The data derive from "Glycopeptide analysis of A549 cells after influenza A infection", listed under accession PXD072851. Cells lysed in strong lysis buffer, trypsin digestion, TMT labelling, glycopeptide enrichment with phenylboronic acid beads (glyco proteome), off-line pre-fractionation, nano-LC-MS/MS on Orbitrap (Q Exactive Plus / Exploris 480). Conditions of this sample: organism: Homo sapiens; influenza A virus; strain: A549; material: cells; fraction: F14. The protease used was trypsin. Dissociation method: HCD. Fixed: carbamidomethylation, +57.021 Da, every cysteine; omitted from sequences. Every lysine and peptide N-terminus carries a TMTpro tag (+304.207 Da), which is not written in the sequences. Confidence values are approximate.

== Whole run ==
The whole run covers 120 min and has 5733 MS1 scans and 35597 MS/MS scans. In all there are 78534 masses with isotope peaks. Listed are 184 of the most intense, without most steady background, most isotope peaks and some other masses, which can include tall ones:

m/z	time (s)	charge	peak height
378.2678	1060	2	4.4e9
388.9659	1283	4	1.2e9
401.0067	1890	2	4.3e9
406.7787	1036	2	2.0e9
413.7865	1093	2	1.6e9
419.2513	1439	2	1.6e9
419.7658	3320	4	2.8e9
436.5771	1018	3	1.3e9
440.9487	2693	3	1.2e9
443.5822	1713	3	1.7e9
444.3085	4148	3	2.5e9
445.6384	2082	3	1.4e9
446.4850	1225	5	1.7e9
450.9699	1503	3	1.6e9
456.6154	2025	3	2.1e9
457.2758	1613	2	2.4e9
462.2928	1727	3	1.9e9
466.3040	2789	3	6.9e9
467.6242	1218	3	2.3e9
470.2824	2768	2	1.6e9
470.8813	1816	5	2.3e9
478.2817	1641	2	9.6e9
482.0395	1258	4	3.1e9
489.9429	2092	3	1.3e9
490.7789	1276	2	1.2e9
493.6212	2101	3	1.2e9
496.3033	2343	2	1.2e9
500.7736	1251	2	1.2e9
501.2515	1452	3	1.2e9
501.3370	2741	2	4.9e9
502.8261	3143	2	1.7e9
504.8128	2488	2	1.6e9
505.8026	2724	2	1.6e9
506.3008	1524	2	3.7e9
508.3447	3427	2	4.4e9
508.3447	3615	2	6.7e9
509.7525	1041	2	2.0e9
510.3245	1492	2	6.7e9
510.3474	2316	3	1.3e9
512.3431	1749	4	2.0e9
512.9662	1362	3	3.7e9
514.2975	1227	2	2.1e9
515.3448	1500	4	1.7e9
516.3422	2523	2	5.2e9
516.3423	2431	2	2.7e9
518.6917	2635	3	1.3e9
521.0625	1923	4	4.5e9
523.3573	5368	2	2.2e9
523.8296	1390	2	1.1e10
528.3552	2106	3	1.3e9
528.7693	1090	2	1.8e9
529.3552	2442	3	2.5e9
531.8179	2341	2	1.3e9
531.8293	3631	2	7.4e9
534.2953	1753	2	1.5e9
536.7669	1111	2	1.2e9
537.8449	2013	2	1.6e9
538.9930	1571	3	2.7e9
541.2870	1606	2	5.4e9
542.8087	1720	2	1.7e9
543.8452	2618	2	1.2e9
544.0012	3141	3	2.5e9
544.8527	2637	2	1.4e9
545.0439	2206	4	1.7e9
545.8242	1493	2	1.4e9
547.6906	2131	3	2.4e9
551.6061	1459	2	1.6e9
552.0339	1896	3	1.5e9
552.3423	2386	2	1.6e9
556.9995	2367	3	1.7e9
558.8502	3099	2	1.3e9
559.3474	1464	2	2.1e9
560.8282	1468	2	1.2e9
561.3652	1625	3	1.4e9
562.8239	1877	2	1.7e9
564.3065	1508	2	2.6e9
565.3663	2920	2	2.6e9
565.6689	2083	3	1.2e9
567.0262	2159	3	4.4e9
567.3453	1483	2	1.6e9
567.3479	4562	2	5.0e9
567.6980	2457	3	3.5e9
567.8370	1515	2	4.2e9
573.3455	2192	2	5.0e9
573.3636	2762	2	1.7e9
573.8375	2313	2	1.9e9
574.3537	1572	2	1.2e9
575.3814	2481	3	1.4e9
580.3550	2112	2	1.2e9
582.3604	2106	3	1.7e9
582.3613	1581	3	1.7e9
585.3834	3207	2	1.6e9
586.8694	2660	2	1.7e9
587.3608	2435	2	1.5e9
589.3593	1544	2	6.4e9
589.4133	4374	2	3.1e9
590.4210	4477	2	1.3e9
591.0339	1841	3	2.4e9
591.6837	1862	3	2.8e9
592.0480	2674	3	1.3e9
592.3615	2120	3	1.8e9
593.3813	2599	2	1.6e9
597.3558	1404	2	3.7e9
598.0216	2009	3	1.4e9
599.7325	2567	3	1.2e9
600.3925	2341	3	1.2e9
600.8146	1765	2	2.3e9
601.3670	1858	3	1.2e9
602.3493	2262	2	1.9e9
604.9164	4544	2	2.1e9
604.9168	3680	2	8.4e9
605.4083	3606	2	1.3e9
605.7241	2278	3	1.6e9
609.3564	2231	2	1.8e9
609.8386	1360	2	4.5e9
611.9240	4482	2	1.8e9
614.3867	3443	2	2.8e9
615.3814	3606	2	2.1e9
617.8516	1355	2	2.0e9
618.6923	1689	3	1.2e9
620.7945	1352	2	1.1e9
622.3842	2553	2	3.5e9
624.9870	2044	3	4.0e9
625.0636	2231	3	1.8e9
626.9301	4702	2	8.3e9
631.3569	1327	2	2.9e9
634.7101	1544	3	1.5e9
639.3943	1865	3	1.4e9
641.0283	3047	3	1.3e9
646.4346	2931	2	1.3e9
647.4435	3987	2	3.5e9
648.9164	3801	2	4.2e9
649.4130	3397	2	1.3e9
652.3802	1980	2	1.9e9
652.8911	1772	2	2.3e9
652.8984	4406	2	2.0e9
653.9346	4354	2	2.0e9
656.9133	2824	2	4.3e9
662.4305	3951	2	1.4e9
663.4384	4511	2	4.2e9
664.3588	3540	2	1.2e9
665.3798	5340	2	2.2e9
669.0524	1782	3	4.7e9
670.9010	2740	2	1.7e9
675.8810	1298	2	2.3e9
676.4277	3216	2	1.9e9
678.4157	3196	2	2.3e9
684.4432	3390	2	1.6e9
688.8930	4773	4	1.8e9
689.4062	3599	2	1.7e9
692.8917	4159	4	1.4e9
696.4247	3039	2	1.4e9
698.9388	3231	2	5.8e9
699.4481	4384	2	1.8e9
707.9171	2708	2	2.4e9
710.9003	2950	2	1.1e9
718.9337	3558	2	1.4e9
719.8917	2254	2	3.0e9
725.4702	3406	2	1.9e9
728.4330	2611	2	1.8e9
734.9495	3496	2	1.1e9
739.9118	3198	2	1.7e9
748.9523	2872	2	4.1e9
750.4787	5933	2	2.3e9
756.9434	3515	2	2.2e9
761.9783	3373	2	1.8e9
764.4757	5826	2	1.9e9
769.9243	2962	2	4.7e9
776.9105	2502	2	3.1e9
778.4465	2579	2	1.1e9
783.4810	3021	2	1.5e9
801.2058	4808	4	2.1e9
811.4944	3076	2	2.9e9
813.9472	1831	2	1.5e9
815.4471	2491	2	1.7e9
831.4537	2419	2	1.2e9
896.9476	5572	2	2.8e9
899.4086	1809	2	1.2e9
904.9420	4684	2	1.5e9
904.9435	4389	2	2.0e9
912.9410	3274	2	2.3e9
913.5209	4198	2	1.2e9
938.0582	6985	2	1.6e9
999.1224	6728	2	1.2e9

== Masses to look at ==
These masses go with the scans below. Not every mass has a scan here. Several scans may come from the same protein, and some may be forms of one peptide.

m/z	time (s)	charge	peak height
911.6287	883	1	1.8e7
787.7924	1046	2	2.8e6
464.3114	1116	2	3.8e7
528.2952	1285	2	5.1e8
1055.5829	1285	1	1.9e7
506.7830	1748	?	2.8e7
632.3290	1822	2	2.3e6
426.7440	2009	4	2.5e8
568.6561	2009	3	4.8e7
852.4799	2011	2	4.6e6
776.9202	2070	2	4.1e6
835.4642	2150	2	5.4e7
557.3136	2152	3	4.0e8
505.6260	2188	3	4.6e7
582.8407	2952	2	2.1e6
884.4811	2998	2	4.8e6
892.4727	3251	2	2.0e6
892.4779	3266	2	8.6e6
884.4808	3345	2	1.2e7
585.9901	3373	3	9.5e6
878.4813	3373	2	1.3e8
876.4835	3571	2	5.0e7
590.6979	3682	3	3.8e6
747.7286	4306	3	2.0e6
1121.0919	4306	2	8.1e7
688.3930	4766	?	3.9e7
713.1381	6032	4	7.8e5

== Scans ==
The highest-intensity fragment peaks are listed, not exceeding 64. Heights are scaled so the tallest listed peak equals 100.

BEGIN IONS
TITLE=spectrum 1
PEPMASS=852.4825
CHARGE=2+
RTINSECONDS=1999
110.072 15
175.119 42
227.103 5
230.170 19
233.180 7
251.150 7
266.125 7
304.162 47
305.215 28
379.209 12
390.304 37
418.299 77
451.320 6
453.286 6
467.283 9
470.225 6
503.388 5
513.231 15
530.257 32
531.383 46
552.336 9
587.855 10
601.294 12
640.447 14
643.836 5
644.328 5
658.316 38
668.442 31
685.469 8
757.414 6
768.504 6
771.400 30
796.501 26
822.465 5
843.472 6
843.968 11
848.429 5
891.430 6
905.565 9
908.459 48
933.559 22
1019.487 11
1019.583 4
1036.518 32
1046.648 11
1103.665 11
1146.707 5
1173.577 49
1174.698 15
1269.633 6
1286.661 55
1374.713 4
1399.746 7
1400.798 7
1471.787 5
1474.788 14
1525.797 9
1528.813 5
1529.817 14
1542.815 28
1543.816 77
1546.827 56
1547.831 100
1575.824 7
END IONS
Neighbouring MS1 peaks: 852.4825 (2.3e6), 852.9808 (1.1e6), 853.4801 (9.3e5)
Labelled peaks:
* 175.12 = y(1)
* 304.16 = y(2)
* 530.26 = y(4)
* 601.29 = y(5)
* 658.32 = y(6)
* 771.40 = y(7)
* 908.46 = y(8)
* 1036.52 = y(9)
* 1173.58 = y(10)
* 1286.66 = y(11)
* 643.84 = y(11)^2
* 418.30 = b(1)
* 531.38 = b(2)
* 668.44 = b(3)
* 796.50 = b(4)
* 933.56 = b(5)
* 1046.65 = b(6)
* 1103.67 = b(7)
* 552.34 = b(7)^2
* 1174.70 = b(8)
* 587.86 = b(8)^2
* 1400.80 = b(10)
* 513.23 = y(4)-17
* 891.43 = y(8)-17
* 1019.49 = y(9)-17
* 1269.63 = y(11)-17
* 390.30 = a(1)
* 503.39 = a(2)
* 640.45 = a(3)
* 768.50 = a(4)
* 905.57 = a(5)
* 1146.71 = a(8)
* 843.47 = parent-18^2
* 843.97 = parent-17^2
* 227.10 = int(PE)
* 251.15 = int(LH)
* 266.13 = int(HQ)
* 379.21 = int(LHQ)
* 110.07 = H immonium
* 305.22 = cleaved tag
Possible sequences: {"ILHQHLGAPEER": "99%"}
Protein: Myoferlin (MYOF, Q9NZM1)

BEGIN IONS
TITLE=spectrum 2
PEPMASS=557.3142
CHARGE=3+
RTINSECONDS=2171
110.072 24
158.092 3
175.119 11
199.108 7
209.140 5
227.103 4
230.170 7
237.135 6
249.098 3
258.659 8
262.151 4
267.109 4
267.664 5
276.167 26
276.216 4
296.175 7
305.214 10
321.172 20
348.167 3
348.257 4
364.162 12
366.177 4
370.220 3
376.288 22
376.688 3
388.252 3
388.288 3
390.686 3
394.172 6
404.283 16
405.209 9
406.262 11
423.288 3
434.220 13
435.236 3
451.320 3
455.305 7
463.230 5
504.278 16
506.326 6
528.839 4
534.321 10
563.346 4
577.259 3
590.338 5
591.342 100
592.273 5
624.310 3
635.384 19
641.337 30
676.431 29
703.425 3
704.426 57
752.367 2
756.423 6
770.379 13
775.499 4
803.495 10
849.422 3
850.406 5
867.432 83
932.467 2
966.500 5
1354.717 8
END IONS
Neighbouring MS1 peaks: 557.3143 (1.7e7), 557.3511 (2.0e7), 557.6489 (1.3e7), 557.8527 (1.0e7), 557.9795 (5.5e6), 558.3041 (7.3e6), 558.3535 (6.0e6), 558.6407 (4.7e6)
Labelled peaks:
* 175.12 = y(1)
* 276.17 = y(2)
* 405.21 = y(3)
* 504.28 = y(4)
* 641.34 = y(5)
* 321.17 = y(5)^2
* 770.38 = y(6)
* 867.43 = y(7)
* 434.22 = y(7)^2
* 966.50 = y(8)
* 406.26 = b(1)
* 534.32 = b(2)
* 591.34 = b(3)
* 704.43 = b(4)
* 803.50 = b(5)
* 158.09 = y(1)-17
* 624.31 = y(5)-17
* 752.37 = y(6)-18
* 376.69 = y(6)-18^2
* 849.42 = y(7)-18
* 850.41 = y(7)-17
* 506.33 = a(2)
* 563.35 = a(3)
* 676.43 = a(4)
* 775.50 = a(5)
* 199.11 = int(PE-28)
* 209.14 = int(HV-28)
* 227.10 = int(PE)
* 237.14 = int(HV)
* 249.10 = int(EH-18)
* 267.11 = int(EH)
* 348.17 = int(EHV-18)
* 364.16 = int(PEH)
* 366.18 = int(EHV)
* 463.23 = int(VPEH)
* 592.27 = int(PEHVE)
* 110.07 = H immonium
* 305.21 = cleaved tag
Possible sequences: {"TQGLVPEHVETR": "99%"}
Protein: Myoferlin (MYOF, Q9NZM1) (or a close relative)

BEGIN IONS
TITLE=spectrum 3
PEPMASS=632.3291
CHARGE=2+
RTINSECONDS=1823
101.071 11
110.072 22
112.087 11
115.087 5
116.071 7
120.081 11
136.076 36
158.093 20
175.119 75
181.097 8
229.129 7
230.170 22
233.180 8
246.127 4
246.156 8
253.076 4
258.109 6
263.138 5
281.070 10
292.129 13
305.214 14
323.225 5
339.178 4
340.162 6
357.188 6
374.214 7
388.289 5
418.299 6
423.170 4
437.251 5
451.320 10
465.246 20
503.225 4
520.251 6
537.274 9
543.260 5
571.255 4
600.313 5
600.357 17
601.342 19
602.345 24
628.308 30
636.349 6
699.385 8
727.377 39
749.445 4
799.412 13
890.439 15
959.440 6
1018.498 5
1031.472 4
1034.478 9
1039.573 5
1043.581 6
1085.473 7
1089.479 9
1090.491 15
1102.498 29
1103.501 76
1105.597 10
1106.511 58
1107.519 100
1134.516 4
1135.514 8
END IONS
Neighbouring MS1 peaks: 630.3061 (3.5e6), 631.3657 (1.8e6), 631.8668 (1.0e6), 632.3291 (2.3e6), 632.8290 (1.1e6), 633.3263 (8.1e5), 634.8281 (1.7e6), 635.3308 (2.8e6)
Labelled peaks:
* 175.12 = y(1)
* 246.16 = y(2)
* 374.21 = y(3)
* 537.27 = y(4)
* 636.35 = y(5)
* 799.41 = y(6)
* 465.25 = b(1)
* 628.31 = b(2)
* 727.38 = b(3)
* 890.44 = b(4)
* 1018.50 = b(5)
* 158.09 = y(1)-17
* 229.13 = y(2)-17
* 357.19 = y(3)-17
* 520.25 = y(4)-17
* 437.25 = a(1)
* 600.31 = a(2)
* 699.39 = a(3)
* 101.07 = Q immonium
* 112.09 = R-17 immonium
* 136.08 = Y immonium
* 305.21 = cleaved tag
Possible sequences: {"CYVYQAR": "99%"}
Protein: Myoferlin (MYOF, Q9NZM1)

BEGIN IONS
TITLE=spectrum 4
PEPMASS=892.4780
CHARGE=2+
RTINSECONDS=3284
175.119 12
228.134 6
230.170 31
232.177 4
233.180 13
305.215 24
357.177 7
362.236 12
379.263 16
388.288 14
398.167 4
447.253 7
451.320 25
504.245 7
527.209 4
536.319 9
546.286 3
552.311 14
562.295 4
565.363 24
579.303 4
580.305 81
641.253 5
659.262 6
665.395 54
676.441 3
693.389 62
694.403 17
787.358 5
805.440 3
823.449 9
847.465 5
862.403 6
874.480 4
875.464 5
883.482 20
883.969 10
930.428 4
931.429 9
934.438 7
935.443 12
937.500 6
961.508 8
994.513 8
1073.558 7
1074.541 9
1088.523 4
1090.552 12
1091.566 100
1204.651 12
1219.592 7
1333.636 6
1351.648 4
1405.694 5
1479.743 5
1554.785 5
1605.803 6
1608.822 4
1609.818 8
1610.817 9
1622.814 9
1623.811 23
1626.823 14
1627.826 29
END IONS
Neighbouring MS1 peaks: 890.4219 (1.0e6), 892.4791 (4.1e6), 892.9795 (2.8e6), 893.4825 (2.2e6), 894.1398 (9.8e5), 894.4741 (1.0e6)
Labelled peaks:
* 451.32 = y(1)
* 565.36 = y(2)
* 694.40 = y(3)
* 823.45 = y(4)
* 937.50 = y(5)
* 994.51 = y(6)
* 1091.57 = y(7)
* 546.29 = y(7)^2
* 1204.65 = y(8)
* 362.24 = b(1)
* 580.31 = b(2)
* 693.39 = b(3)
* 847.47 = b(5)
* 961.51 = b(6)
* 1090.55 = b(7)
* 1219.59 = b(8)
* 1333.64 = b(9)
* 805.44 = y(4)-18
* 1073.56 = y(7)-18
* 1074.54 = y(7)-17
* 1405.69 = y(9)-17
* 562.30 = b(2)-18
* 552.31 = a(2)
* 665.40 = a(3)
* 883.97 = parent-17^2
* 398.17 = int(PGNE)
* 527.21 = int(PGNEE)
* 641.25 = int(PGNEEN)
* 305.22 = cleaved tag
Possible sequences: {"GW[Dioxidation]IPGNEENK": "90%"}
Protein: Myoferlin (MYOF, Q9NZM1)

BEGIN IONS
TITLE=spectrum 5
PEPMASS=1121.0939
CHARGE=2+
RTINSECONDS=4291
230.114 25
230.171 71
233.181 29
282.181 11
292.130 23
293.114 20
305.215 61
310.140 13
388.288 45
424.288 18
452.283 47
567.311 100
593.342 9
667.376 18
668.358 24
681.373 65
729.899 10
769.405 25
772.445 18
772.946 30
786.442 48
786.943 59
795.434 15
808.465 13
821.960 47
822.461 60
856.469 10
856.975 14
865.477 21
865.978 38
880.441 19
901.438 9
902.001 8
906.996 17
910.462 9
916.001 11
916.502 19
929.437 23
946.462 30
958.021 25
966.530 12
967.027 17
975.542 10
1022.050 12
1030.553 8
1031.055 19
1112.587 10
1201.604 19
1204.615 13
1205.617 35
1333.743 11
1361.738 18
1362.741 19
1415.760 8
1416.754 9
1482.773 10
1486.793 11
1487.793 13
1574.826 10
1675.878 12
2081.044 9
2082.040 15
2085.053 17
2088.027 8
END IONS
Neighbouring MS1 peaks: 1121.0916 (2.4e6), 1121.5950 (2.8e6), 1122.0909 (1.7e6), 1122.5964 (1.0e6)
Labelled peaks:
* 310.14 = y(2)
* 880.44 = y(8)
* 452.28 = b(1)
* 567.31 = b(2)
* 668.36 = b(3)
* 769.41 = b(4)
* 929.44 = b(5)
* 1361.74 = b(6)
* 729.90 = b(7)^2
* 786.44 = b(8)^2
* 821.96 = b(9)^2
* 865.48 = b(10)^2
* 916.00 = b(11)^2
* 966.53 = b(12)^2
* 1030.55 = b(13)^2
* 292.13 = y(2)-18
* 293.11 = y(2)-17
* 856.47 = b(10)-18^2
* 907.00 = b(11)-18^2
* 424.29 = a(1)
* 901.44 = a(5)
* 1333.74 = a(6)
* 1112.59 = parent-17^2
* 282.18 = int(PLA)
* 795.43 = int(TTCK)
* 305.22 = cleaved tag
* 786.94 = b(8)^2+i
* 822.46 = b(9)^2+i
* 856.98 = b(10)-18^2+i
* 865.98 = b(10)^2+i
* 916.50 = b(11)^2+i
* 967.03 = b(12)^2+i
* 1031.06 = b(13)^2+i
* 1362.74 = b(6)+i
Possible sequences: {"FDTTCKPLASTTQY": "99%"}
Protein: Myoferlin (MYOF, Q9NZM1)

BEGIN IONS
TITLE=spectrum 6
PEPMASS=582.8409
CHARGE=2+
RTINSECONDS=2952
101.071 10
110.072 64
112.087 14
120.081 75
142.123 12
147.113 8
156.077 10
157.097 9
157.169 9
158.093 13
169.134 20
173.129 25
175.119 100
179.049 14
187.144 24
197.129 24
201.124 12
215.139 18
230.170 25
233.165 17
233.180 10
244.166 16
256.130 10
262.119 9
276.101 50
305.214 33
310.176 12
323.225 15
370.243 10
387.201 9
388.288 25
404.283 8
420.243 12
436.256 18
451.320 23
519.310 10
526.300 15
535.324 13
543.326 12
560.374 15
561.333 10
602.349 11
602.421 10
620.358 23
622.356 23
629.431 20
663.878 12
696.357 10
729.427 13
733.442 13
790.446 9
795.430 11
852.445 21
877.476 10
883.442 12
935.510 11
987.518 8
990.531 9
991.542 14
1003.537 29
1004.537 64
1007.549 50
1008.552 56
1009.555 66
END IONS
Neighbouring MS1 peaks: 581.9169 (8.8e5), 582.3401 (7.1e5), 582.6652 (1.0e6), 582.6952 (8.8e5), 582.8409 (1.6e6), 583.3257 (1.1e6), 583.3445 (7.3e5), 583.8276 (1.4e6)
Labelled peaks:
* 175.12 = y(1)
* 543.33 = y(5)
* 729.43 = y(7)
* 436.26 = b(1)
* 535.32 = b(2)
* 622.36 = b(3)
* 790.45 = b(5)
* 877.48 = b(6)
* 158.09 = y(1)-17
* 526.30 = y(5)-17
* 112.09 = R-17 immonium
* 305.21 = cleaved tag
Possible sequences: {"MVSPASLR": "75%"}
Protein: F-box/LRR-repeat protein 4 (FBXL4, Q9UKA2), if the peptide is right

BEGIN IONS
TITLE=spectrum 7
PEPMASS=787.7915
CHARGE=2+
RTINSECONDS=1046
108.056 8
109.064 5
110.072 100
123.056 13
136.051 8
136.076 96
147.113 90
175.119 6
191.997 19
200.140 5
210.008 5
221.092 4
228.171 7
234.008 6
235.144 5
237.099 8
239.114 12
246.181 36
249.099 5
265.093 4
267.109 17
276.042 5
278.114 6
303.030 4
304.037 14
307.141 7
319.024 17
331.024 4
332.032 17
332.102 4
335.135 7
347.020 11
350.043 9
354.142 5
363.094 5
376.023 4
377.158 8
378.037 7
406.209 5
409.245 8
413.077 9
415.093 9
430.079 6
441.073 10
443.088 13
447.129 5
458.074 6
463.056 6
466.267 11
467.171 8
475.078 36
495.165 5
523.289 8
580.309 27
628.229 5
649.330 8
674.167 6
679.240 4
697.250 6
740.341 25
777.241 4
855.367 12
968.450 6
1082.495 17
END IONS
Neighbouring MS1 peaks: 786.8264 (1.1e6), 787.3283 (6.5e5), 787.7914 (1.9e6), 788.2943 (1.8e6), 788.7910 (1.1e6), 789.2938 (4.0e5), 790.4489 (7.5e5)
Labelled peaks: nothing assigned
Possible sequences: none found

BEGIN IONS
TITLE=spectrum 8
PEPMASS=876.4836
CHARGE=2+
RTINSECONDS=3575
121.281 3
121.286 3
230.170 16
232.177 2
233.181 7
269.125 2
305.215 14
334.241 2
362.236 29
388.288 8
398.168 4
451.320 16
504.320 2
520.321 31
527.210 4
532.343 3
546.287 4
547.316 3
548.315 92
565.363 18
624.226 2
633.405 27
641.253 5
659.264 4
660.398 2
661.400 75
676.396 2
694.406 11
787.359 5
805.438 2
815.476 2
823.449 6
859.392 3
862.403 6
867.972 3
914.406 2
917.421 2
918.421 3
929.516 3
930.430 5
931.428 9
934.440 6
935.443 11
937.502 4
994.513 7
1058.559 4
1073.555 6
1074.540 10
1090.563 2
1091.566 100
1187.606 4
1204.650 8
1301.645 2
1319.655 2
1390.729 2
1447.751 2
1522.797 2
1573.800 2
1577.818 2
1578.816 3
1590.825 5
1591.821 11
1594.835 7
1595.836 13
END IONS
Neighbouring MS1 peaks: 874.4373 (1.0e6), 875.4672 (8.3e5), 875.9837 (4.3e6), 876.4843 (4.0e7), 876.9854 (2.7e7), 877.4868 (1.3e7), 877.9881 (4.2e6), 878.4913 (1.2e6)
Against scan 4, this peptide measures about 31.99 Da lighter. The peaks in common include scan 4's y(1), y(2), y(3), y(4), y(6), y(7), y(7)^2 and y(8). Moved by the same mass: that scan's b(2) to 548.32, b(3) to 661.40, b(5) to 815.48, b(6) to 929.52, b(7) to 1058.56.
Labelled peaks:
* 451.32 = y(1)
* 565.36 = y(2)
* 694.41 = y(3)
* 823.45 = y(4)
* 994.51 = y(6)
* 1091.57 = y(7)
* 546.29 = y(7)^2
* 1204.65 = y(8)
* 1390.73 = y(9)
* 362.24 = b(1)
* 548.32 = b(2)
* 661.40 = b(3)
* 815.48 = b(5)
* 929.52 = b(6)
* 1058.56 = b(7)
* 1187.61 = b(8)
* 1301.65 = b(9)
* 676.40 = y(3)-18
* 805.44 = y(4)-18
* 1073.56 = y(7)-18
* 1074.54 = y(7)-17
* 334.24 = a(1)
* 520.32 = a(2)
* 633.41 = a(3)
* 867.97 = parent-17^2
* 269.13 = int(PGN)
* 398.17 = int(PGNE)
* 527.21 = int(PGNEE)
* 641.25 = int(PGNEEN)
* 305.22 = cleaved tag
Possible sequences: {"GWIPGNEENK": "99%"}
Protein: Myoferlin (MYOF, Q9NZM1)

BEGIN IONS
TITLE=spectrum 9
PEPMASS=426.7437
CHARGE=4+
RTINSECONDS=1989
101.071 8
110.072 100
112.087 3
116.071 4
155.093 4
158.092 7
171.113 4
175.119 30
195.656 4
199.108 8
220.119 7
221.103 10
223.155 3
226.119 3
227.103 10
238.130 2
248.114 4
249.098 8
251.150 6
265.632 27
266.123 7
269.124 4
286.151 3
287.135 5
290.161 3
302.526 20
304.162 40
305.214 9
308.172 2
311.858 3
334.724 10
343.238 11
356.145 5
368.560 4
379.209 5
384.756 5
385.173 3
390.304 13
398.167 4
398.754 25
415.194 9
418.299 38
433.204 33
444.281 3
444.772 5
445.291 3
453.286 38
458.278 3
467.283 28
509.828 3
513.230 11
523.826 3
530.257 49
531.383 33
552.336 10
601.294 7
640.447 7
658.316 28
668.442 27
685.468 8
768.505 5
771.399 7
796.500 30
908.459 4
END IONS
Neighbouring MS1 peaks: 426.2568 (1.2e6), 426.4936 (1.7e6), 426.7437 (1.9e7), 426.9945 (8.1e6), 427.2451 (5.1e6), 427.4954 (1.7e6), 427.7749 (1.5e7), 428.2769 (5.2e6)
The same neutral mass as scan 1, in a different charge state and at about the same time. Shared peaks include that scan's b(7)^2, y(1), y(2), y(4), y(5), y(6), y(7) and y(8).
Labelled peaks:
* 175.12 = y(1)
* 304.16 = y(2)
* 433.20 = y(3)
* 530.26 = y(4)
* 265.63 = y(4)^2
* 601.29 = y(5)
* 658.32 = y(6)
* 771.40 = y(7)
* 908.46 = y(8)
* 418.30 = b(1)
* 531.38 = b(2)
* 668.44 = b(3)
* 334.72 = b(3)^2
* 796.50 = b(4)
* 398.75 = b(4)^2
* 467.28 = b(5)^2
* 311.86 = b(5)^3
* 523.83 = b(6)^2
* 552.34 = b(7)^2
* 368.56 = b(7)^3
* 158.09 = y(1)-17
* 286.15 = y(2)-18
* 287.14 = y(2)-17
* 415.19 = y(3)-18
* 513.23 = y(4)-17
* 458.28 = b(5)-18^2
* 390.30 = a(1)
* 640.45 = a(3)
* 768.51 = a(4)
* 171.11 = int(LG)
* 199.11 = int(PE-28)
* 223.16 = int(LH-28)
* 226.12 = int(GAP)
* 227.10 = int(PE)
* 238.13 = int(HQ-28)
* 251.15 = int(LH)
* 266.12 = int(HQ)
* 308.17 = int(HLG)
* 356.15 = int(PEE)
* 379.21 = int(LHQ)
* 101.07 = Q immonium
* 110.07 = H immonium
* 112.09 = R-17 immonium
* 305.21 = cleaved tag
Possible sequences: {"ILHQHLGAPEER": "99%"}
Protein: Myoferlin (MYOF, Q9NZM1)

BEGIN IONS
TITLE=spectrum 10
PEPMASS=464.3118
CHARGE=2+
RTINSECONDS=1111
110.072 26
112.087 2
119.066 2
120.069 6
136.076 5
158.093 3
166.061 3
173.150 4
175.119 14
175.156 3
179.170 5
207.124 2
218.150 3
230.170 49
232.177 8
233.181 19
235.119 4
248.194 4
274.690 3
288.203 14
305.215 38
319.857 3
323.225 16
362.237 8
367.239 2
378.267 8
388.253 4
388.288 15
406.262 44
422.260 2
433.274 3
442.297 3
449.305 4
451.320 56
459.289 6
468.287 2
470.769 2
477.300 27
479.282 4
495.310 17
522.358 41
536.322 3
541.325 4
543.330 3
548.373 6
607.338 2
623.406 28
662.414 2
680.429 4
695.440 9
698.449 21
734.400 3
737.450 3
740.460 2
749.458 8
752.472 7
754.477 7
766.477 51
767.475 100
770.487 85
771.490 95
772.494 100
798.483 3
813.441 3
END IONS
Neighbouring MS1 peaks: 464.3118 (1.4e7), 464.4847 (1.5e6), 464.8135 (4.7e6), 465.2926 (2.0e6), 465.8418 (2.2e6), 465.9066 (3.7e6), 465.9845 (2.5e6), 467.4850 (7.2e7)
Labelled peaks: nothing assigned
Possible sequences: none found

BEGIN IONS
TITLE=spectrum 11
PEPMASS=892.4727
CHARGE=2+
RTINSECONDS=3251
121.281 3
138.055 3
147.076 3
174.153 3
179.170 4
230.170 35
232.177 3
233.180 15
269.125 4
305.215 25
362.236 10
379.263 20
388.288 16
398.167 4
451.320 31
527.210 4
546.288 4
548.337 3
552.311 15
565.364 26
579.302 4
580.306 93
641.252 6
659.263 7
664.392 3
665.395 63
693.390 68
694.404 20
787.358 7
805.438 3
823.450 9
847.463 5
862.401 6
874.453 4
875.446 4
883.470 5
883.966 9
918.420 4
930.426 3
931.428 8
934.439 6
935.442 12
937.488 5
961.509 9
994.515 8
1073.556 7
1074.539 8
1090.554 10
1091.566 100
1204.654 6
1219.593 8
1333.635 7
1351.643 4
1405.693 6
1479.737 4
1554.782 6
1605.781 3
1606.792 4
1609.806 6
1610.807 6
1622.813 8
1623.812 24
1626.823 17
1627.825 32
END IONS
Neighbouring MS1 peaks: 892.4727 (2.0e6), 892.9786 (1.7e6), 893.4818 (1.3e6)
The same precursor as scan 4. Shared peaks include that scan's y(2), y(3), y(4), y(5), y(6), y(7), y(7)^2 and y(8).
Labelled peaks:
* 451.32 = y(1)
* 565.36 = y(2)
* 694.40 = y(3)
* 823.45 = y(4)
* 937.49 = y(5)
* 994.52 = y(6)
* 1091.57 = y(7)
* 546.29 = y(7)^2
* 1204.65 = y(8)
* 362.24 = b(1)
* 580.31 = b(2)
* 693.39 = b(3)
* 847.46 = b(5)
* 961.51 = b(6)
* 1090.55 = b(7)
* 1219.59 = b(8)
* 1333.64 = b(9)
* 548.34 = y(2)-17
* 805.44 = y(4)-18
* 1073.56 = y(7)-18
* 1074.54 = y(7)-17
* 1405.69 = y(9)-17
* 552.31 = a(2)
* 665.40 = a(3)
* 883.47 = parent-18^2
* 883.97 = parent-17^2
* 269.13 = int(PGN)
* 398.17 = int(PGNE)
* 527.21 = int(PGNEE)
* 641.25 = int(PGNEEN)
* 305.22 = cleaved tag
Possible sequences: {"GW[Dioxidation]IPGNEENK": "90%"}
Protein: Myoferlin (MYOF, Q9NZM1)

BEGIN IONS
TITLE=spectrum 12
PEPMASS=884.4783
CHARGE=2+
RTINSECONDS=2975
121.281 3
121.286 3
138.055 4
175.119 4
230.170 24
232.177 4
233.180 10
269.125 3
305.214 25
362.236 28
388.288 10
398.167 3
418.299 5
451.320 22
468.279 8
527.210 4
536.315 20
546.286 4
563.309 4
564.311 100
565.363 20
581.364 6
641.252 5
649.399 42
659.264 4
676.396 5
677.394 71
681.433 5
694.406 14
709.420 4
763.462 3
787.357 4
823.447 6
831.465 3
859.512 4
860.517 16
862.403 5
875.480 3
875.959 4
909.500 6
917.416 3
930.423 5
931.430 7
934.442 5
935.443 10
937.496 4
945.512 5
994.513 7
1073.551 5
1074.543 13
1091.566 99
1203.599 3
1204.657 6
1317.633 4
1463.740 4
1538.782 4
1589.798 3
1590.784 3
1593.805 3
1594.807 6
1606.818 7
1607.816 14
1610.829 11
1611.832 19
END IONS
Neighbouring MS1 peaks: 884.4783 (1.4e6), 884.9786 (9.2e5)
Compared with scan 8, the neutral mass is about 15.99 Da heavier. Shared peaks include that scan's y(1), y(2), y(3), y(4), y(6), y(7), y(7)^2 and y(8). Moved by the same mass: scan 8's b(2) to 564.31, b(3) to 677.39, b(5) to 831.47, b(6) to 945.51, b(8) to 1203.60.
Labelled peaks:
* 451.32 = y(1)
* 565.36 = y(2)
* 694.41 = y(3)
* 823.45 = y(4)
* 937.50 = y(5)
* 994.51 = y(6)
* 1091.57 = y(7)
* 546.29 = y(7)^2
* 1204.66 = y(8)
* 362.24 = b(1)
* 564.31 = b(2)
* 677.39 = b(3)
* 831.47 = b(5)
* 945.51 = b(6)
* 1203.60 = b(8)
* 1317.63 = b(9)
* 676.40 = y(3)-18
* 1073.55 = y(7)-18
* 536.32 = a(2)
* 649.40 = a(3)
* 875.48 = parent-18^2
* 875.96 = parent-17^2
* 269.13 = int(PGN)
* 398.17 = int(PGNE)
* 527.21 = int(PGNEE)
* 641.25 = int(PGNEEN)
* 305.21 = cleaved tag
Possible sequences: {"GW[Oxidation]IPGNEENK": "90%"}
Protein: Myoferlin (MYOF, Q9NZM1)

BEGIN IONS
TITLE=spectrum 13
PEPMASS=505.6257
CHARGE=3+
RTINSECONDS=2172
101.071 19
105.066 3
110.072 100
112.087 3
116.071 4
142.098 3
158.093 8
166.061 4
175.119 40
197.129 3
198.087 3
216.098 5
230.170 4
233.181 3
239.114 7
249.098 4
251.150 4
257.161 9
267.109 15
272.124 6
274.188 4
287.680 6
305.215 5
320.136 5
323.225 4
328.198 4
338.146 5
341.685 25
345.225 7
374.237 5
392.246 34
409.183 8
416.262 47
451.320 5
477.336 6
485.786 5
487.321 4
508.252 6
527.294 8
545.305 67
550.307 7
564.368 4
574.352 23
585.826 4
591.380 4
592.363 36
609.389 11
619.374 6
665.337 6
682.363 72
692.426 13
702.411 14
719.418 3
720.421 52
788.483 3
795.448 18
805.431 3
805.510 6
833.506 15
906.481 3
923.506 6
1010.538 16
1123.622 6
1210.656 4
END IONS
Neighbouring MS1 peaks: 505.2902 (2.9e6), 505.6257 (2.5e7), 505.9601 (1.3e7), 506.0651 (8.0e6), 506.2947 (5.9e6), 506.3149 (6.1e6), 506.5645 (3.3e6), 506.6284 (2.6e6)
Labelled peaks:
* 175.12 = y(1)
* 274.19 = y(2)
* 345.23 = y(3)
* 416.26 = y(4)
* 545.31 = y(5)
* 682.36 = y(6)
* 341.69 = y(6)^2
* 795.45 = y(7)
* 923.51 = y(8)
* 1010.54 = y(9)
* 1123.62 = y(10)
* 392.25 = b(1)
* 592.36 = b(3)
* 720.42 = b(4)
* 833.51 = b(5)
* 485.79 = b(6)^2
* 550.31 = b(7)^2
* 585.83 = b(8)^2
* 158.09 = y(1)-17
* 257.16 = y(2)-17
* 328.20 = y(3)-17
* 527.29 = y(5)-18
* 665.34 = y(6)-17
* 906.48 = y(8)-17
* 487.32 = b(2)-18
* 574.35 = b(3)-18
* 702.41 = b(4)-18
* 477.34 = a(2)
* 564.37 = a(3)
* 692.43 = a(4)
* 805.51 = a(5)
* 198.09 = int(SQ-18)
* 216.10 = int(SQ)
* 239.11 = int(HE-28)
* 249.10 = int(HE-18)
* 251.15 = int(IH)
* 267.11 = int(HE)
* 272.12 = int(EAA)
* 320.14 = int(HEA-18)
* 338.15 = int(HEA)
* 409.18 = int(HEAA)
* 508.25 = int(QIHE)
* 101.07 = Q immonium
* 110.07 = H immonium
* 112.09 = R-17 immonium
* 305.22 = cleaved tag
Possible sequences: {"SLSQIHEAAVR": "99%"}
Protein: Myoferlin (MYOF, Q9NZM1)

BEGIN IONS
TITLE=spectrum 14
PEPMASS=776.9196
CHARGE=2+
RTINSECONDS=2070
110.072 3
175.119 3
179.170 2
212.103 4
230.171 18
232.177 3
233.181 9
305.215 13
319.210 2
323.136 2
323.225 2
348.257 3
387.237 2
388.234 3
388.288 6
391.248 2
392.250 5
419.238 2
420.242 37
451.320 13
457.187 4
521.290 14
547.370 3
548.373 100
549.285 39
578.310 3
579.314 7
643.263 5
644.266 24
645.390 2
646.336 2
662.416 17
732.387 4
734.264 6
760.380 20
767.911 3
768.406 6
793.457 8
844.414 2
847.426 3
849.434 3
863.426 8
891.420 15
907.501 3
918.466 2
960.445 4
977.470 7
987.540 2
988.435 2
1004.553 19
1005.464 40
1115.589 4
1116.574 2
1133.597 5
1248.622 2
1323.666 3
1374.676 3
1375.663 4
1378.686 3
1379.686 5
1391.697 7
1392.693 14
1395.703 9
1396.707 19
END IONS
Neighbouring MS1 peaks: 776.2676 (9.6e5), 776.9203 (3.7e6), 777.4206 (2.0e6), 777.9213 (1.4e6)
Labelled peaks:
* 451.32 = y(1)
* 548.37 = y(2)
* 662.42 = y(3)
* 793.46 = y(4)
* 907.50 = y(5)
* 1004.55 = y(6)
* 1133.60 = y(7)
* 420.24 = b(1)
* 549.29 = b(2)
* 646.34 = b(3)
* 760.38 = b(4)
* 891.42 = b(5)
* 1005.46 = b(6)
* 645.39 = y(3)-17
* 1115.59 = y(7)-18
* 1116.57 = y(7)-17
* 988.44 = b(6)-17
* 392.25 = a(1)
* 521.29 = a(2)
* 732.39 = a(4)
* 863.43 = a(5)
* 977.47 = a(6)
* 767.91 = parent-18^2
* 768.41 = parent-17^2
* 212.10 = int(PN)
* 457.19 = int(PNMN)
* 305.22 = cleaved tag
Possible sequences: {"DEPNMNPK": "99%"}
Protein: Myoferlin (MYOF, Q9NZM1) (or a close relative)

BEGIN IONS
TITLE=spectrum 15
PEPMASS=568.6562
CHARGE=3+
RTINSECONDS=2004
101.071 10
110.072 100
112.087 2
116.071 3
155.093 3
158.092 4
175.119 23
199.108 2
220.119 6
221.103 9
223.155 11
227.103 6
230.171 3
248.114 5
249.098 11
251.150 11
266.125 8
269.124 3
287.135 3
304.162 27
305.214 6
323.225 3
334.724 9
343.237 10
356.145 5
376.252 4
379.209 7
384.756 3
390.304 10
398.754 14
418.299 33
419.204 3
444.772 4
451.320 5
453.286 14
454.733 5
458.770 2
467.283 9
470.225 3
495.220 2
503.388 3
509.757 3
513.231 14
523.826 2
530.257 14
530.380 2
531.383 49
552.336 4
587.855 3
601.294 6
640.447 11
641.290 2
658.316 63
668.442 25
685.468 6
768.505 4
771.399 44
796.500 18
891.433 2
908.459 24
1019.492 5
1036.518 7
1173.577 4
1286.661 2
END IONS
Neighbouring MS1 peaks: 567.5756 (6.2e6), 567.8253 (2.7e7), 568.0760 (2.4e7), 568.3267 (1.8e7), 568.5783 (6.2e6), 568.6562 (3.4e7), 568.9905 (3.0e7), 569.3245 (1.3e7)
The same neutral mass as scan 9, in a different charge state and at about the same time. Recurring here: scan 9's b(7)^2, y(1), y(2), y(4), y(5), y(6), y(7) and y(8).
Labelled peaks:
* 175.12 = y(1)
* 304.16 = y(2)
* 530.26 = y(4)
* 601.29 = y(5)
* 658.32 = y(6)
* 771.40 = y(7)
* 908.46 = y(8)
* 454.73 = y(8)^2
* 1036.52 = y(9)
* 1173.58 = y(10)
* 1286.66 = y(11)
* 418.30 = b(1)
* 531.38 = b(2)
* 668.44 = b(3)
* 334.72 = b(3)^2
* 796.50 = b(4)
* 398.75 = b(4)^2
* 467.28 = b(5)^2
* 523.83 = b(6)^2
* 552.34 = b(7)^2
* 587.86 = b(8)^2
* 158.09 = y(1)-17
* 287.14 = y(2)-17
* 513.23 = y(4)-17
* 641.29 = y(6)-17
* 891.43 = y(8)-17
* 1019.49 = y(9)-17
* 509.76 = y(9)-18^2
* 458.77 = b(5)-17^2
* 390.30 = a(1)
* 503.39 = a(2)
* 640.45 = a(3)
* 768.51 = a(4)
* 199.11 = int(PE-28)
* 223.16 = int(LH-28)
* 227.10 = int(PE)
* 251.15 = int(LH)
* 266.13 = int(HQ)
* 356.15 = int(PEE)
* 379.21 = int(LHQ)
* 101.07 = Q immonium
* 110.07 = H immonium
* 112.09 = R-17 immonium
* 305.21 = cleaved tag
Possible sequences: {"ILHQHLGAPEER": "99%"}
Protein: Myoferlin (MYOF, Q9NZM1)

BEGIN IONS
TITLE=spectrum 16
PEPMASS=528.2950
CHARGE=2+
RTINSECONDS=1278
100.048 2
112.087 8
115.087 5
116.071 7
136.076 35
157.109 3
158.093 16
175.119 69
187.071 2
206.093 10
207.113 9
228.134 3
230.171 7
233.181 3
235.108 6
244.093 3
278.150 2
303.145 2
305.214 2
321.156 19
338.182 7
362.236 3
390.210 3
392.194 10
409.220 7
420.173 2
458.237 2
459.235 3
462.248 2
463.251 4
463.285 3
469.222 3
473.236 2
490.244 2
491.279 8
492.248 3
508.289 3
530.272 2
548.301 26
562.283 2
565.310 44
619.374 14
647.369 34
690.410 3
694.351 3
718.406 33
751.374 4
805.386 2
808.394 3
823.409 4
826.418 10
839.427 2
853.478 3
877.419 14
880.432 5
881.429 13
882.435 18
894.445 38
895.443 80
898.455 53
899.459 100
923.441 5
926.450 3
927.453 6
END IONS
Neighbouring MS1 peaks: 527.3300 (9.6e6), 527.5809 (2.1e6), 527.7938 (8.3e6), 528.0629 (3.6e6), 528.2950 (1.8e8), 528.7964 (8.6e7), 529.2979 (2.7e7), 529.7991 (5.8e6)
Labelled peaks:
* 175.12 = y(1)
* 338.18 = y(2)
* 409.22 = y(3)
* 508.29 = y(4)
* 565.31 = y(5)
* 694.35 = y(6)
* 362.24 = b(1)
* 491.28 = b(2)
* 548.30 = b(3)
* 647.37 = b(4)
* 718.41 = b(5)
* 157.11 = y(1)-18
* 158.09 = y(1)-17
* 321.16 = y(2)-17
* 392.19 = y(3)-17
* 463.29 = a(2)
* 619.37 = a(4)
* 690.41 = a(5)
* 228.13 = int(GVA)
* 112.09 = R-17 immonium
* 136.08 = Y immonium
* 305.21 = cleaved tag
Possible sequences: {"GEGVAYR": "99%"}
Protein: Myoferlin (MYOF, Q9NZM1) (or a close relative)

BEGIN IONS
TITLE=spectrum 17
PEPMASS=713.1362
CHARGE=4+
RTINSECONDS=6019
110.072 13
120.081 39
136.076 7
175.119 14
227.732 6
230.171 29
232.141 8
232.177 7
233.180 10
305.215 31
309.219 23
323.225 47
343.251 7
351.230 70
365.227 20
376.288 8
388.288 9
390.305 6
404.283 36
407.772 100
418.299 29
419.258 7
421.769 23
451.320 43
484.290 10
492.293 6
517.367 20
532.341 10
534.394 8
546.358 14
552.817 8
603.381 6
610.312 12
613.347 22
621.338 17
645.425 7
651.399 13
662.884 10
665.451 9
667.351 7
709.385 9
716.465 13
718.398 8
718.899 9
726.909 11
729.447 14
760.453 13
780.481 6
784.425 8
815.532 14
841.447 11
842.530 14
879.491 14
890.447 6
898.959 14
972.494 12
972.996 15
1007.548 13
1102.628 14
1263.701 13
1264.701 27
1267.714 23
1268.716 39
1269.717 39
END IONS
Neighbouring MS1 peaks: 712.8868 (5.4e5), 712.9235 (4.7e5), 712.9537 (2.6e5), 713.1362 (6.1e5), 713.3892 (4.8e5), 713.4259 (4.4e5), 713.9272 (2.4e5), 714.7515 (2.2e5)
Labelled peaks:
* 175.12 = y(1)
* 232.14 = y(2)
* 492.29 = y(4)
* 621.34 = y(5)
* 613.35 = y(8)^2
* 662.88 = y(9)^2
* 726.91 = y(10)^2
* 784.43 = y(11)^2
* 841.45 = y(12)^2
* 898.96 = y(13)^2
* 972.49 = y(14)^2
* 404.28 = b(1)
* 517.37 = b(2)
* 718.40 = y(10)-17^2
* 890.45 = y(13)-17^2
* 729.45 = b(4)-64
* 842.53 = b(5)-64
* 376.29 = a(1)
* 120.08 = F immonium
* 305.22 = cleaved tag
* 718.90 = y(10)-17^2+i
* 973.00 = y(14)^2+i
Possible sequences: {"VIM[Oxidation]ELFDNDQVGKDEFLGR": "90%"}
Protein: Myoferlin (MYOF, Q9NZM1)

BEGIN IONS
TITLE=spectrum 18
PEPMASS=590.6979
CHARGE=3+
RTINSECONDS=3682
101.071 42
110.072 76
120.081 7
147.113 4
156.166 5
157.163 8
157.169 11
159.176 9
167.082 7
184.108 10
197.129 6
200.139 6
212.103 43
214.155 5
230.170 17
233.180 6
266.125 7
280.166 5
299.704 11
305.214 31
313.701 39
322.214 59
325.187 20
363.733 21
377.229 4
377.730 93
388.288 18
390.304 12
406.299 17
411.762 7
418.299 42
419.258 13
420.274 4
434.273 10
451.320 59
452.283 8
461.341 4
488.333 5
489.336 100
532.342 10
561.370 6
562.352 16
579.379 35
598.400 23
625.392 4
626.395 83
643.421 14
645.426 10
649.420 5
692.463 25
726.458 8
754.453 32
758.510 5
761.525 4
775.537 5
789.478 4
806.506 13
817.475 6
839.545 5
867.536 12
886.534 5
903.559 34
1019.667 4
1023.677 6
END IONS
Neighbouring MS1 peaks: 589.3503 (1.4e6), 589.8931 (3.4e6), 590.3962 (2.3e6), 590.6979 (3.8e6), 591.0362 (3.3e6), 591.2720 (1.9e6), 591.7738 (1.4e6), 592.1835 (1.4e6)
Labelled peaks:
* 451.32 = y(1)
* 579.38 = y(2)
* 692.46 = y(3)
* 806.51 = y(4)
* 903.56 = y(5)
* 452.28 = y(5)^2
* 418.30 = b(1)
* 489.34 = b(2)
* 626.40 = b(3)
* 313.70 = b(3)^2
* 754.45 = b(4)
* 377.73 = b(4)^2
* 867.54 = b(5)
* 434.27 = b(5)^2
* 561.37 = y(2)-18
* 562.35 = y(2)-17
* 789.48 = y(4)-17
* 886.53 = y(5)-17
* 390.30 = a(1)
* 461.34 = a(2)
* 598.40 = a(3)
* 726.46 = a(4)
* 839.55 = a(5)
* 184.11 = int(PN-28)
* 212.10 = int(PN)
* 266.13 = int(HQ)
* 325.19 = int(LPN)
* 101.07 = Q immonium
* 110.07 = H immonium
* 305.21 = cleaved tag
Possible sequences: {"LAHQLPNLQK": "90%"}
Protein: F-box/LRR-repeat protein 4 (FBXL4, Q9UKA2)

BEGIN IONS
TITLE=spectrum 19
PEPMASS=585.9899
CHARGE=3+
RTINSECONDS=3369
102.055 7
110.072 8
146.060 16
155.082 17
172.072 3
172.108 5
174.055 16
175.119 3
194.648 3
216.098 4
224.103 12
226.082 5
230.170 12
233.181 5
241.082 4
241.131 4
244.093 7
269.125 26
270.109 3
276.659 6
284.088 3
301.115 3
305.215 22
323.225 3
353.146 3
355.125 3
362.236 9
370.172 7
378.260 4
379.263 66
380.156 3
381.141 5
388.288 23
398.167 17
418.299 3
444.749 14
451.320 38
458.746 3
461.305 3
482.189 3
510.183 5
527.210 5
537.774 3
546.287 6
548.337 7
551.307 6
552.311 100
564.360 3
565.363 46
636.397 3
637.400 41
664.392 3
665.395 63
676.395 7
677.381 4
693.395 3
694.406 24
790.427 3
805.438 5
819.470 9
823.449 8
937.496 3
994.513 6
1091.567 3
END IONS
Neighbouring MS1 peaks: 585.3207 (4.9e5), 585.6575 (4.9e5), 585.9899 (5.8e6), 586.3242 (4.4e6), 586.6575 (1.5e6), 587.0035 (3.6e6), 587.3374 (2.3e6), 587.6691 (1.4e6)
Relative to scan 8, the neutral mass is about 4.00 Da heavier. The peaks in common include that scan's b(1), y(1), y(2), y(3), y(4), y(6), y(7) and y(7)^2. Shifted by that mass: that scan's b(2) to 552.31, b(3) to 665.40, b(5) to 819.47.
Labelled peaks:
* 451.32 = y(1)
* 565.36 = y(2)
* 694.41 = y(3)
* 823.45 = y(4)
* 937.50 = y(5)
* 994.51 = y(6)
* 1091.57 = y(7)
* 546.29 = y(7)^2
* 362.24 = b(1)
* 552.31 = b(2)
* 665.40 = b(3)
* 819.47 = b(5)
* 548.34 = y(2)-17
* 676.40 = y(3)-18
* 677.38 = y(3)-17
* 805.44 = y(4)-18
* 537.77 = y(7)-17^2
* 637.40 = a(3)
* 155.08 = int(PG)
* 172.07 = int(GN)
* 216.10 = int(NE-28)
* 226.08 = int(NE-18)
* 244.09 = int(NE)
* 269.13 = int(PGN)
* 301.12 = int(GNE)
* 398.17 = int(PGNE)
* 527.21 = int(PGNEE)
* 102.06 = E immonium
* 305.22 = cleaved tag
Possible sequences: {"GW[Trp->Kynurenin]IPGNEENK": "90%"}
Protein: Myoferlin (MYOF, Q9NZM1)

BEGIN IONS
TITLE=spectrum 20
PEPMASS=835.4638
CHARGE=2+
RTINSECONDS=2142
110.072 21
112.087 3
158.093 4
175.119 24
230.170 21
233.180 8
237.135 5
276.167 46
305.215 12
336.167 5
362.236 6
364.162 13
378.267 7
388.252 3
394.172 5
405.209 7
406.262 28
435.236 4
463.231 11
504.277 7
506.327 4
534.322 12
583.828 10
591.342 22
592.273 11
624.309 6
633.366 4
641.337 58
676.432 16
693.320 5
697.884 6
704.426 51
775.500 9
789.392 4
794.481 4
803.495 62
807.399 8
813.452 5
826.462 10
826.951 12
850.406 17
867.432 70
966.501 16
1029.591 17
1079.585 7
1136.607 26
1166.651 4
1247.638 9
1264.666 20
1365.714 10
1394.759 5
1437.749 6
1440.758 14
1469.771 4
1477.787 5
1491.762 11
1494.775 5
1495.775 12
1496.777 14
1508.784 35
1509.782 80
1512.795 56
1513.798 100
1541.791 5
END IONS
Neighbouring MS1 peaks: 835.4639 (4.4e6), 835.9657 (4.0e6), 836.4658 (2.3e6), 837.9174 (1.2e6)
Same neutral mass as scan 2, at another charge and at about the same time. Shared peaks include scan 2's b(5), y(1), y(2), y(3), y(4), y(5), y(7) and y(8).
Labelled peaks:
* 175.12 = y(1)
* 276.17 = y(2)
* 405.21 = y(3)
* 504.28 = y(4)
* 641.34 = y(5)
* 867.43 = y(7)
* 966.50 = y(8)
* 1079.59 = y(9)
* 1136.61 = y(10)
* 1264.67 = y(11)
* 406.26 = b(1)
* 534.32 = b(2)
* 591.34 = b(3)
* 704.43 = b(4)
* 803.50 = b(5)
* 1029.59 = b(7)
* 1166.65 = b(8)
* 583.83 = b(8)^2
* 633.37 = b(9)^2
* 1394.76 = b(10)
* 697.88 = b(10)^2
* 158.09 = y(1)-17
* 624.31 = y(5)-17
* 850.41 = y(7)-17
* 1247.64 = y(11)-17
* 1477.79 = b(11)-18
* 378.27 = a(1)
* 506.33 = a(2)
* 676.43 = a(4)
* 775.50 = a(5)
* 826.46 = parent-18^2
* 826.95 = parent-17^2
* 237.14 = int(HV)
* 364.16 = int(PEH)
* 463.23 = int(VPEH)
* 592.27 = int(PEHVE)
* 693.32 = int(PEHVET)
* 110.07 = H immonium
* 112.09 = R-17 immonium
* 305.22 = cleaved tag
Possible sequences: {"TQGLVPEHVETR": "99%"}
Protein: Myoferlin (MYOF, Q9NZM1) (or a close relative)

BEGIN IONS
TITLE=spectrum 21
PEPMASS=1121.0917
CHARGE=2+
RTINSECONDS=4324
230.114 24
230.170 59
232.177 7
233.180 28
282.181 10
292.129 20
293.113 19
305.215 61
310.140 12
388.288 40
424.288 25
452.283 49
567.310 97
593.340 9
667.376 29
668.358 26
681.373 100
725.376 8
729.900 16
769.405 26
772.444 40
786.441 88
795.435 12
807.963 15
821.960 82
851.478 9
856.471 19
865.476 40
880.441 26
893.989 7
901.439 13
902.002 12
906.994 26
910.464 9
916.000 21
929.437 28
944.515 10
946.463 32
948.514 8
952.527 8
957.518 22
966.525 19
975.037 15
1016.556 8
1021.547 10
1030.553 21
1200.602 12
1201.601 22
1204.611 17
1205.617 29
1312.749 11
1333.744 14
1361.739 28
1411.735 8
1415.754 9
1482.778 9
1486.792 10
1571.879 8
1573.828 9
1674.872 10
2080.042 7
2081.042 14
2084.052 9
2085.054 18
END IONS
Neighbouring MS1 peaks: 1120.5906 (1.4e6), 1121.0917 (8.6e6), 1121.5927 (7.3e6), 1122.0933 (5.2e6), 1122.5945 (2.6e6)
Same precursor as scan 5. Recurring here: that scan's b(8)^2, b(9)^2, b(10)^2, b(11)^2, b(12)^2, b(13)^2, y(2) and y(8).
Labelled peaks:
* 310.14 = y(2)
* 880.44 = y(8)
* 1312.75 = y(9)
* 1573.83 = y(11)
* 1674.87 = y(12)
* 452.28 = b(1)
* 567.31 = b(2)
* 668.36 = b(3)
* 769.41 = b(4)
* 929.44 = b(5)
* 1361.74 = b(6)
* 729.90 = b(7)^2
* 1571.88 = b(8)
* 786.44 = b(8)^2
* 821.96 = b(9)^2
* 865.48 = b(10)^2
* 916.00 = b(11)^2
* 966.53 = b(12)^2
* 1030.55 = b(13)^2
* 292.13 = y(2)-18
* 293.11 = y(2)-17
* 856.47 = b(10)-18^2
* 906.99 = b(11)-18^2
* 957.52 = b(12)-18^2
* 1021.55 = b(13)-18^2
* 424.29 = a(1)
* 901.44 = a(5)
* 1333.74 = a(6)
* 230.11 = int(TQ)
* 282.18 = int(PLA)
* 593.34 = int(CK)
* 795.44 = int(TTCK)
* 305.22 = cleaved tag
Possible sequences: {"FDTTCKPLASTTQY": "99%"}
Protein: Myoferlin (MYOF, Q9NZM1)

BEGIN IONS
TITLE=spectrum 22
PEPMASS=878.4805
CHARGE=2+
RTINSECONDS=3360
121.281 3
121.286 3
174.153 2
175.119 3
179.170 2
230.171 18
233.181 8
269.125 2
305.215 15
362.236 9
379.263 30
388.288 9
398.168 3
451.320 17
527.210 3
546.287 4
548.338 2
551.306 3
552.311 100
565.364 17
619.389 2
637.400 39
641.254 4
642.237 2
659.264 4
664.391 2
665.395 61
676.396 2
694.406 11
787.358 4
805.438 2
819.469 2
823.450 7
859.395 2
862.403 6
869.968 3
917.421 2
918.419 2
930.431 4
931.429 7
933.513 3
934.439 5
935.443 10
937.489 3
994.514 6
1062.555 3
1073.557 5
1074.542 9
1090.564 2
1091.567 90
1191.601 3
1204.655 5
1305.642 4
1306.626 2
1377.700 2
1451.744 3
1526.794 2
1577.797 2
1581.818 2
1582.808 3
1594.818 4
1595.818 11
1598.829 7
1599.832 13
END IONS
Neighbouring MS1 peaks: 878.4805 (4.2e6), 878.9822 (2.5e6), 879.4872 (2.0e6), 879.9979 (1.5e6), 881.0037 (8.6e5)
The same neutral mass as scan 19, in a different charge state and at about the same time. The peaks in common include that scan's y(1), y(2), y(3), y(4), y(5), y(6), y(7) and y(7)^2.
Labelled peaks:
* 451.32 = y(1)
* 565.36 = y(2)
* 694.41 = y(3)
* 823.45 = y(4)
* 937.49 = y(5)
* 994.51 = y(6)
* 1091.57 = y(7)
* 546.29 = y(7)^2
* 1204.66 = y(8)
* 362.24 = b(1)
* 552.31 = b(2)
* 665.40 = b(3)
* 819.47 = b(5)
* 933.51 = b(6)
* 1062.56 = b(7)
* 1191.60 = b(8)
* 1305.64 = b(9)
* 548.34 = y(2)-17
* 676.40 = y(3)-18
* 805.44 = y(4)-18
* 1073.56 = y(7)-18
* 1074.54 = y(7)-17
* 1377.70 = y(9)-17
* 637.40 = a(3)
* 869.97 = parent-17^2
* 269.13 = int(PGN)
* 398.17 = int(PGNE)
* 527.21 = int(PGNEE)
* 641.25 = int(PGNEEN)
* 305.22 = cleaved tag
Possible sequences: {"GW[Trp->Kynurenin]IPGNEENK": "90%"}
Protein: Myoferlin (MYOF, Q9NZM1)

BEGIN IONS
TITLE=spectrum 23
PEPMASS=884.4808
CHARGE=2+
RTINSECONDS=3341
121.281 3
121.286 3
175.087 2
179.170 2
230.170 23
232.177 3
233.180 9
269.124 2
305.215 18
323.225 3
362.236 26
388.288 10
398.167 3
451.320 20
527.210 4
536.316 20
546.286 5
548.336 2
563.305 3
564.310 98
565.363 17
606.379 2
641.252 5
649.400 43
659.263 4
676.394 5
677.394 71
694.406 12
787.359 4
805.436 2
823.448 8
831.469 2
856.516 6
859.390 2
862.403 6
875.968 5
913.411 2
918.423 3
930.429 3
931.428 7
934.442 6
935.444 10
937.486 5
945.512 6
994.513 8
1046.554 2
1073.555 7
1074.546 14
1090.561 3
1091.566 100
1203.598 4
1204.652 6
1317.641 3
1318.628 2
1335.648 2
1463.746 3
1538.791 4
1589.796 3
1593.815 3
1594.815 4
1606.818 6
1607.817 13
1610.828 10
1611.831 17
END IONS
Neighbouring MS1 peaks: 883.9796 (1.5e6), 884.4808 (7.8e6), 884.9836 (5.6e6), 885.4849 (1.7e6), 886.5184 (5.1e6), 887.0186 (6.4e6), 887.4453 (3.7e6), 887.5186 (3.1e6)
Same precursor as scan 12, but 6 min later. The peaks in common include that scan's y(2), y(3), y(4), y(5), y(6), y(7), y(7)^2 and y(8).
Labelled peaks:
* 451.32 = y(1)
* 565.36 = y(2)
* 694.41 = y(3)
* 823.45 = y(4)
* 937.49 = y(5)
* 994.51 = y(6)
* 1091.57 = y(7)
* 546.29 = y(7)^2
* 1204.65 = y(8)
* 362.24 = b(1)
* 564.31 = b(2)
* 677.39 = b(3)
* 831.47 = b(5)
* 945.51 = b(6)
* 1074.55 = b(7)
* 1203.60 = b(8)
* 1317.64 = b(9)
* 548.34 = y(2)-17
* 676.39 = y(3)-18
* 805.44 = y(4)-18
* 1073.56 = y(7)-18
* 536.32 = a(2)
* 649.40 = a(3)
* 1046.55 = a(7)
* 875.97 = parent-17^2
* 269.12 = int(PGN)
* 398.17 = int(PGNE)
* 527.21 = int(PGNEE)
* 641.25 = int(PGNEEN)
* 305.22 = cleaved tag
Possible sequences: {"GW[Oxidation]IPGNEENK": "90%"}
Protein: Myoferlin (MYOF, Q9NZM1)

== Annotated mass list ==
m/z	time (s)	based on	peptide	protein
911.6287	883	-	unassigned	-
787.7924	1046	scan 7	unassigned	-
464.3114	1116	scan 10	unassigned	-
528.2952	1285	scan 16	GEGVAYR	MYOF (or a close relative)
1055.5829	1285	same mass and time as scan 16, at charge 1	GEGVAYR	MYOF (or a close relative)
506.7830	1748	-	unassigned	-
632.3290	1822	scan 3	CYVYQAR	MYOF
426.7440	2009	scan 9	ILHQHLGAPEER	MYOF
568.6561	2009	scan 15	ILHQHLGAPEER	MYOF
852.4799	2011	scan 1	ILHQHLGAPEER	MYOF
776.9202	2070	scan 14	DEPNMNPK	MYOF (or a close relative)
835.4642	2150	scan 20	TQGLVPEHVETR	MYOF (or a close relative)
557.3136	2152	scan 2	TQGLVPEHVETR	MYOF (or a close relative)
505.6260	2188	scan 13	SLSQIHEAAVR	MYOF
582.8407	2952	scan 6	MVSPASLR (uncertain)	FBXL4, if the peptide is right
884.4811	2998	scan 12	GW[Oxidation]IPGNEENK	MYOF
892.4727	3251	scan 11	GW[Dioxidation]IPGNEENK	MYOF
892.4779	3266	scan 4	GW[Dioxidation]IPGNEENK	MYOF
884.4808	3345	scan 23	GW[Oxidation]IPGNEENK	MYOF
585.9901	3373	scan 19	GW[Trp->Kynurenin]IPGNEENK	MYOF
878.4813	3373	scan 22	GW[Trp->Kynurenin]IPGNEENK	MYOF
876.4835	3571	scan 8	GWIPGNEENK	MYOF
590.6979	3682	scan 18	LAHQLPNLQK	FBXL4
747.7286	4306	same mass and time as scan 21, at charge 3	FDTTCKPLASTTQY	MYOF
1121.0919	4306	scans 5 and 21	FDTTCKPLASTTQY	MYOF
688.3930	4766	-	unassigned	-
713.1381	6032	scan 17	VIM[Oxidation]ELFDNDQVGKDEFLGR	MYOF

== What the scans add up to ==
- Scans 1, 2, 3, 4, 5, 8, 9, 11, 12, 13, 14, 15, 16, 17, 19, 20, 21, 22 and 23: 9 peptides of Myoferlin (MYOF, Q9NZM1). These scans cover residues 528-534, 606-619, 729-739, 1143-1149, 1211-1229, 1715-1726, 1734-1745, 1819-1828 and 1988-1995 of its 2061 residues. 3 of the peptides could also come from a close relative.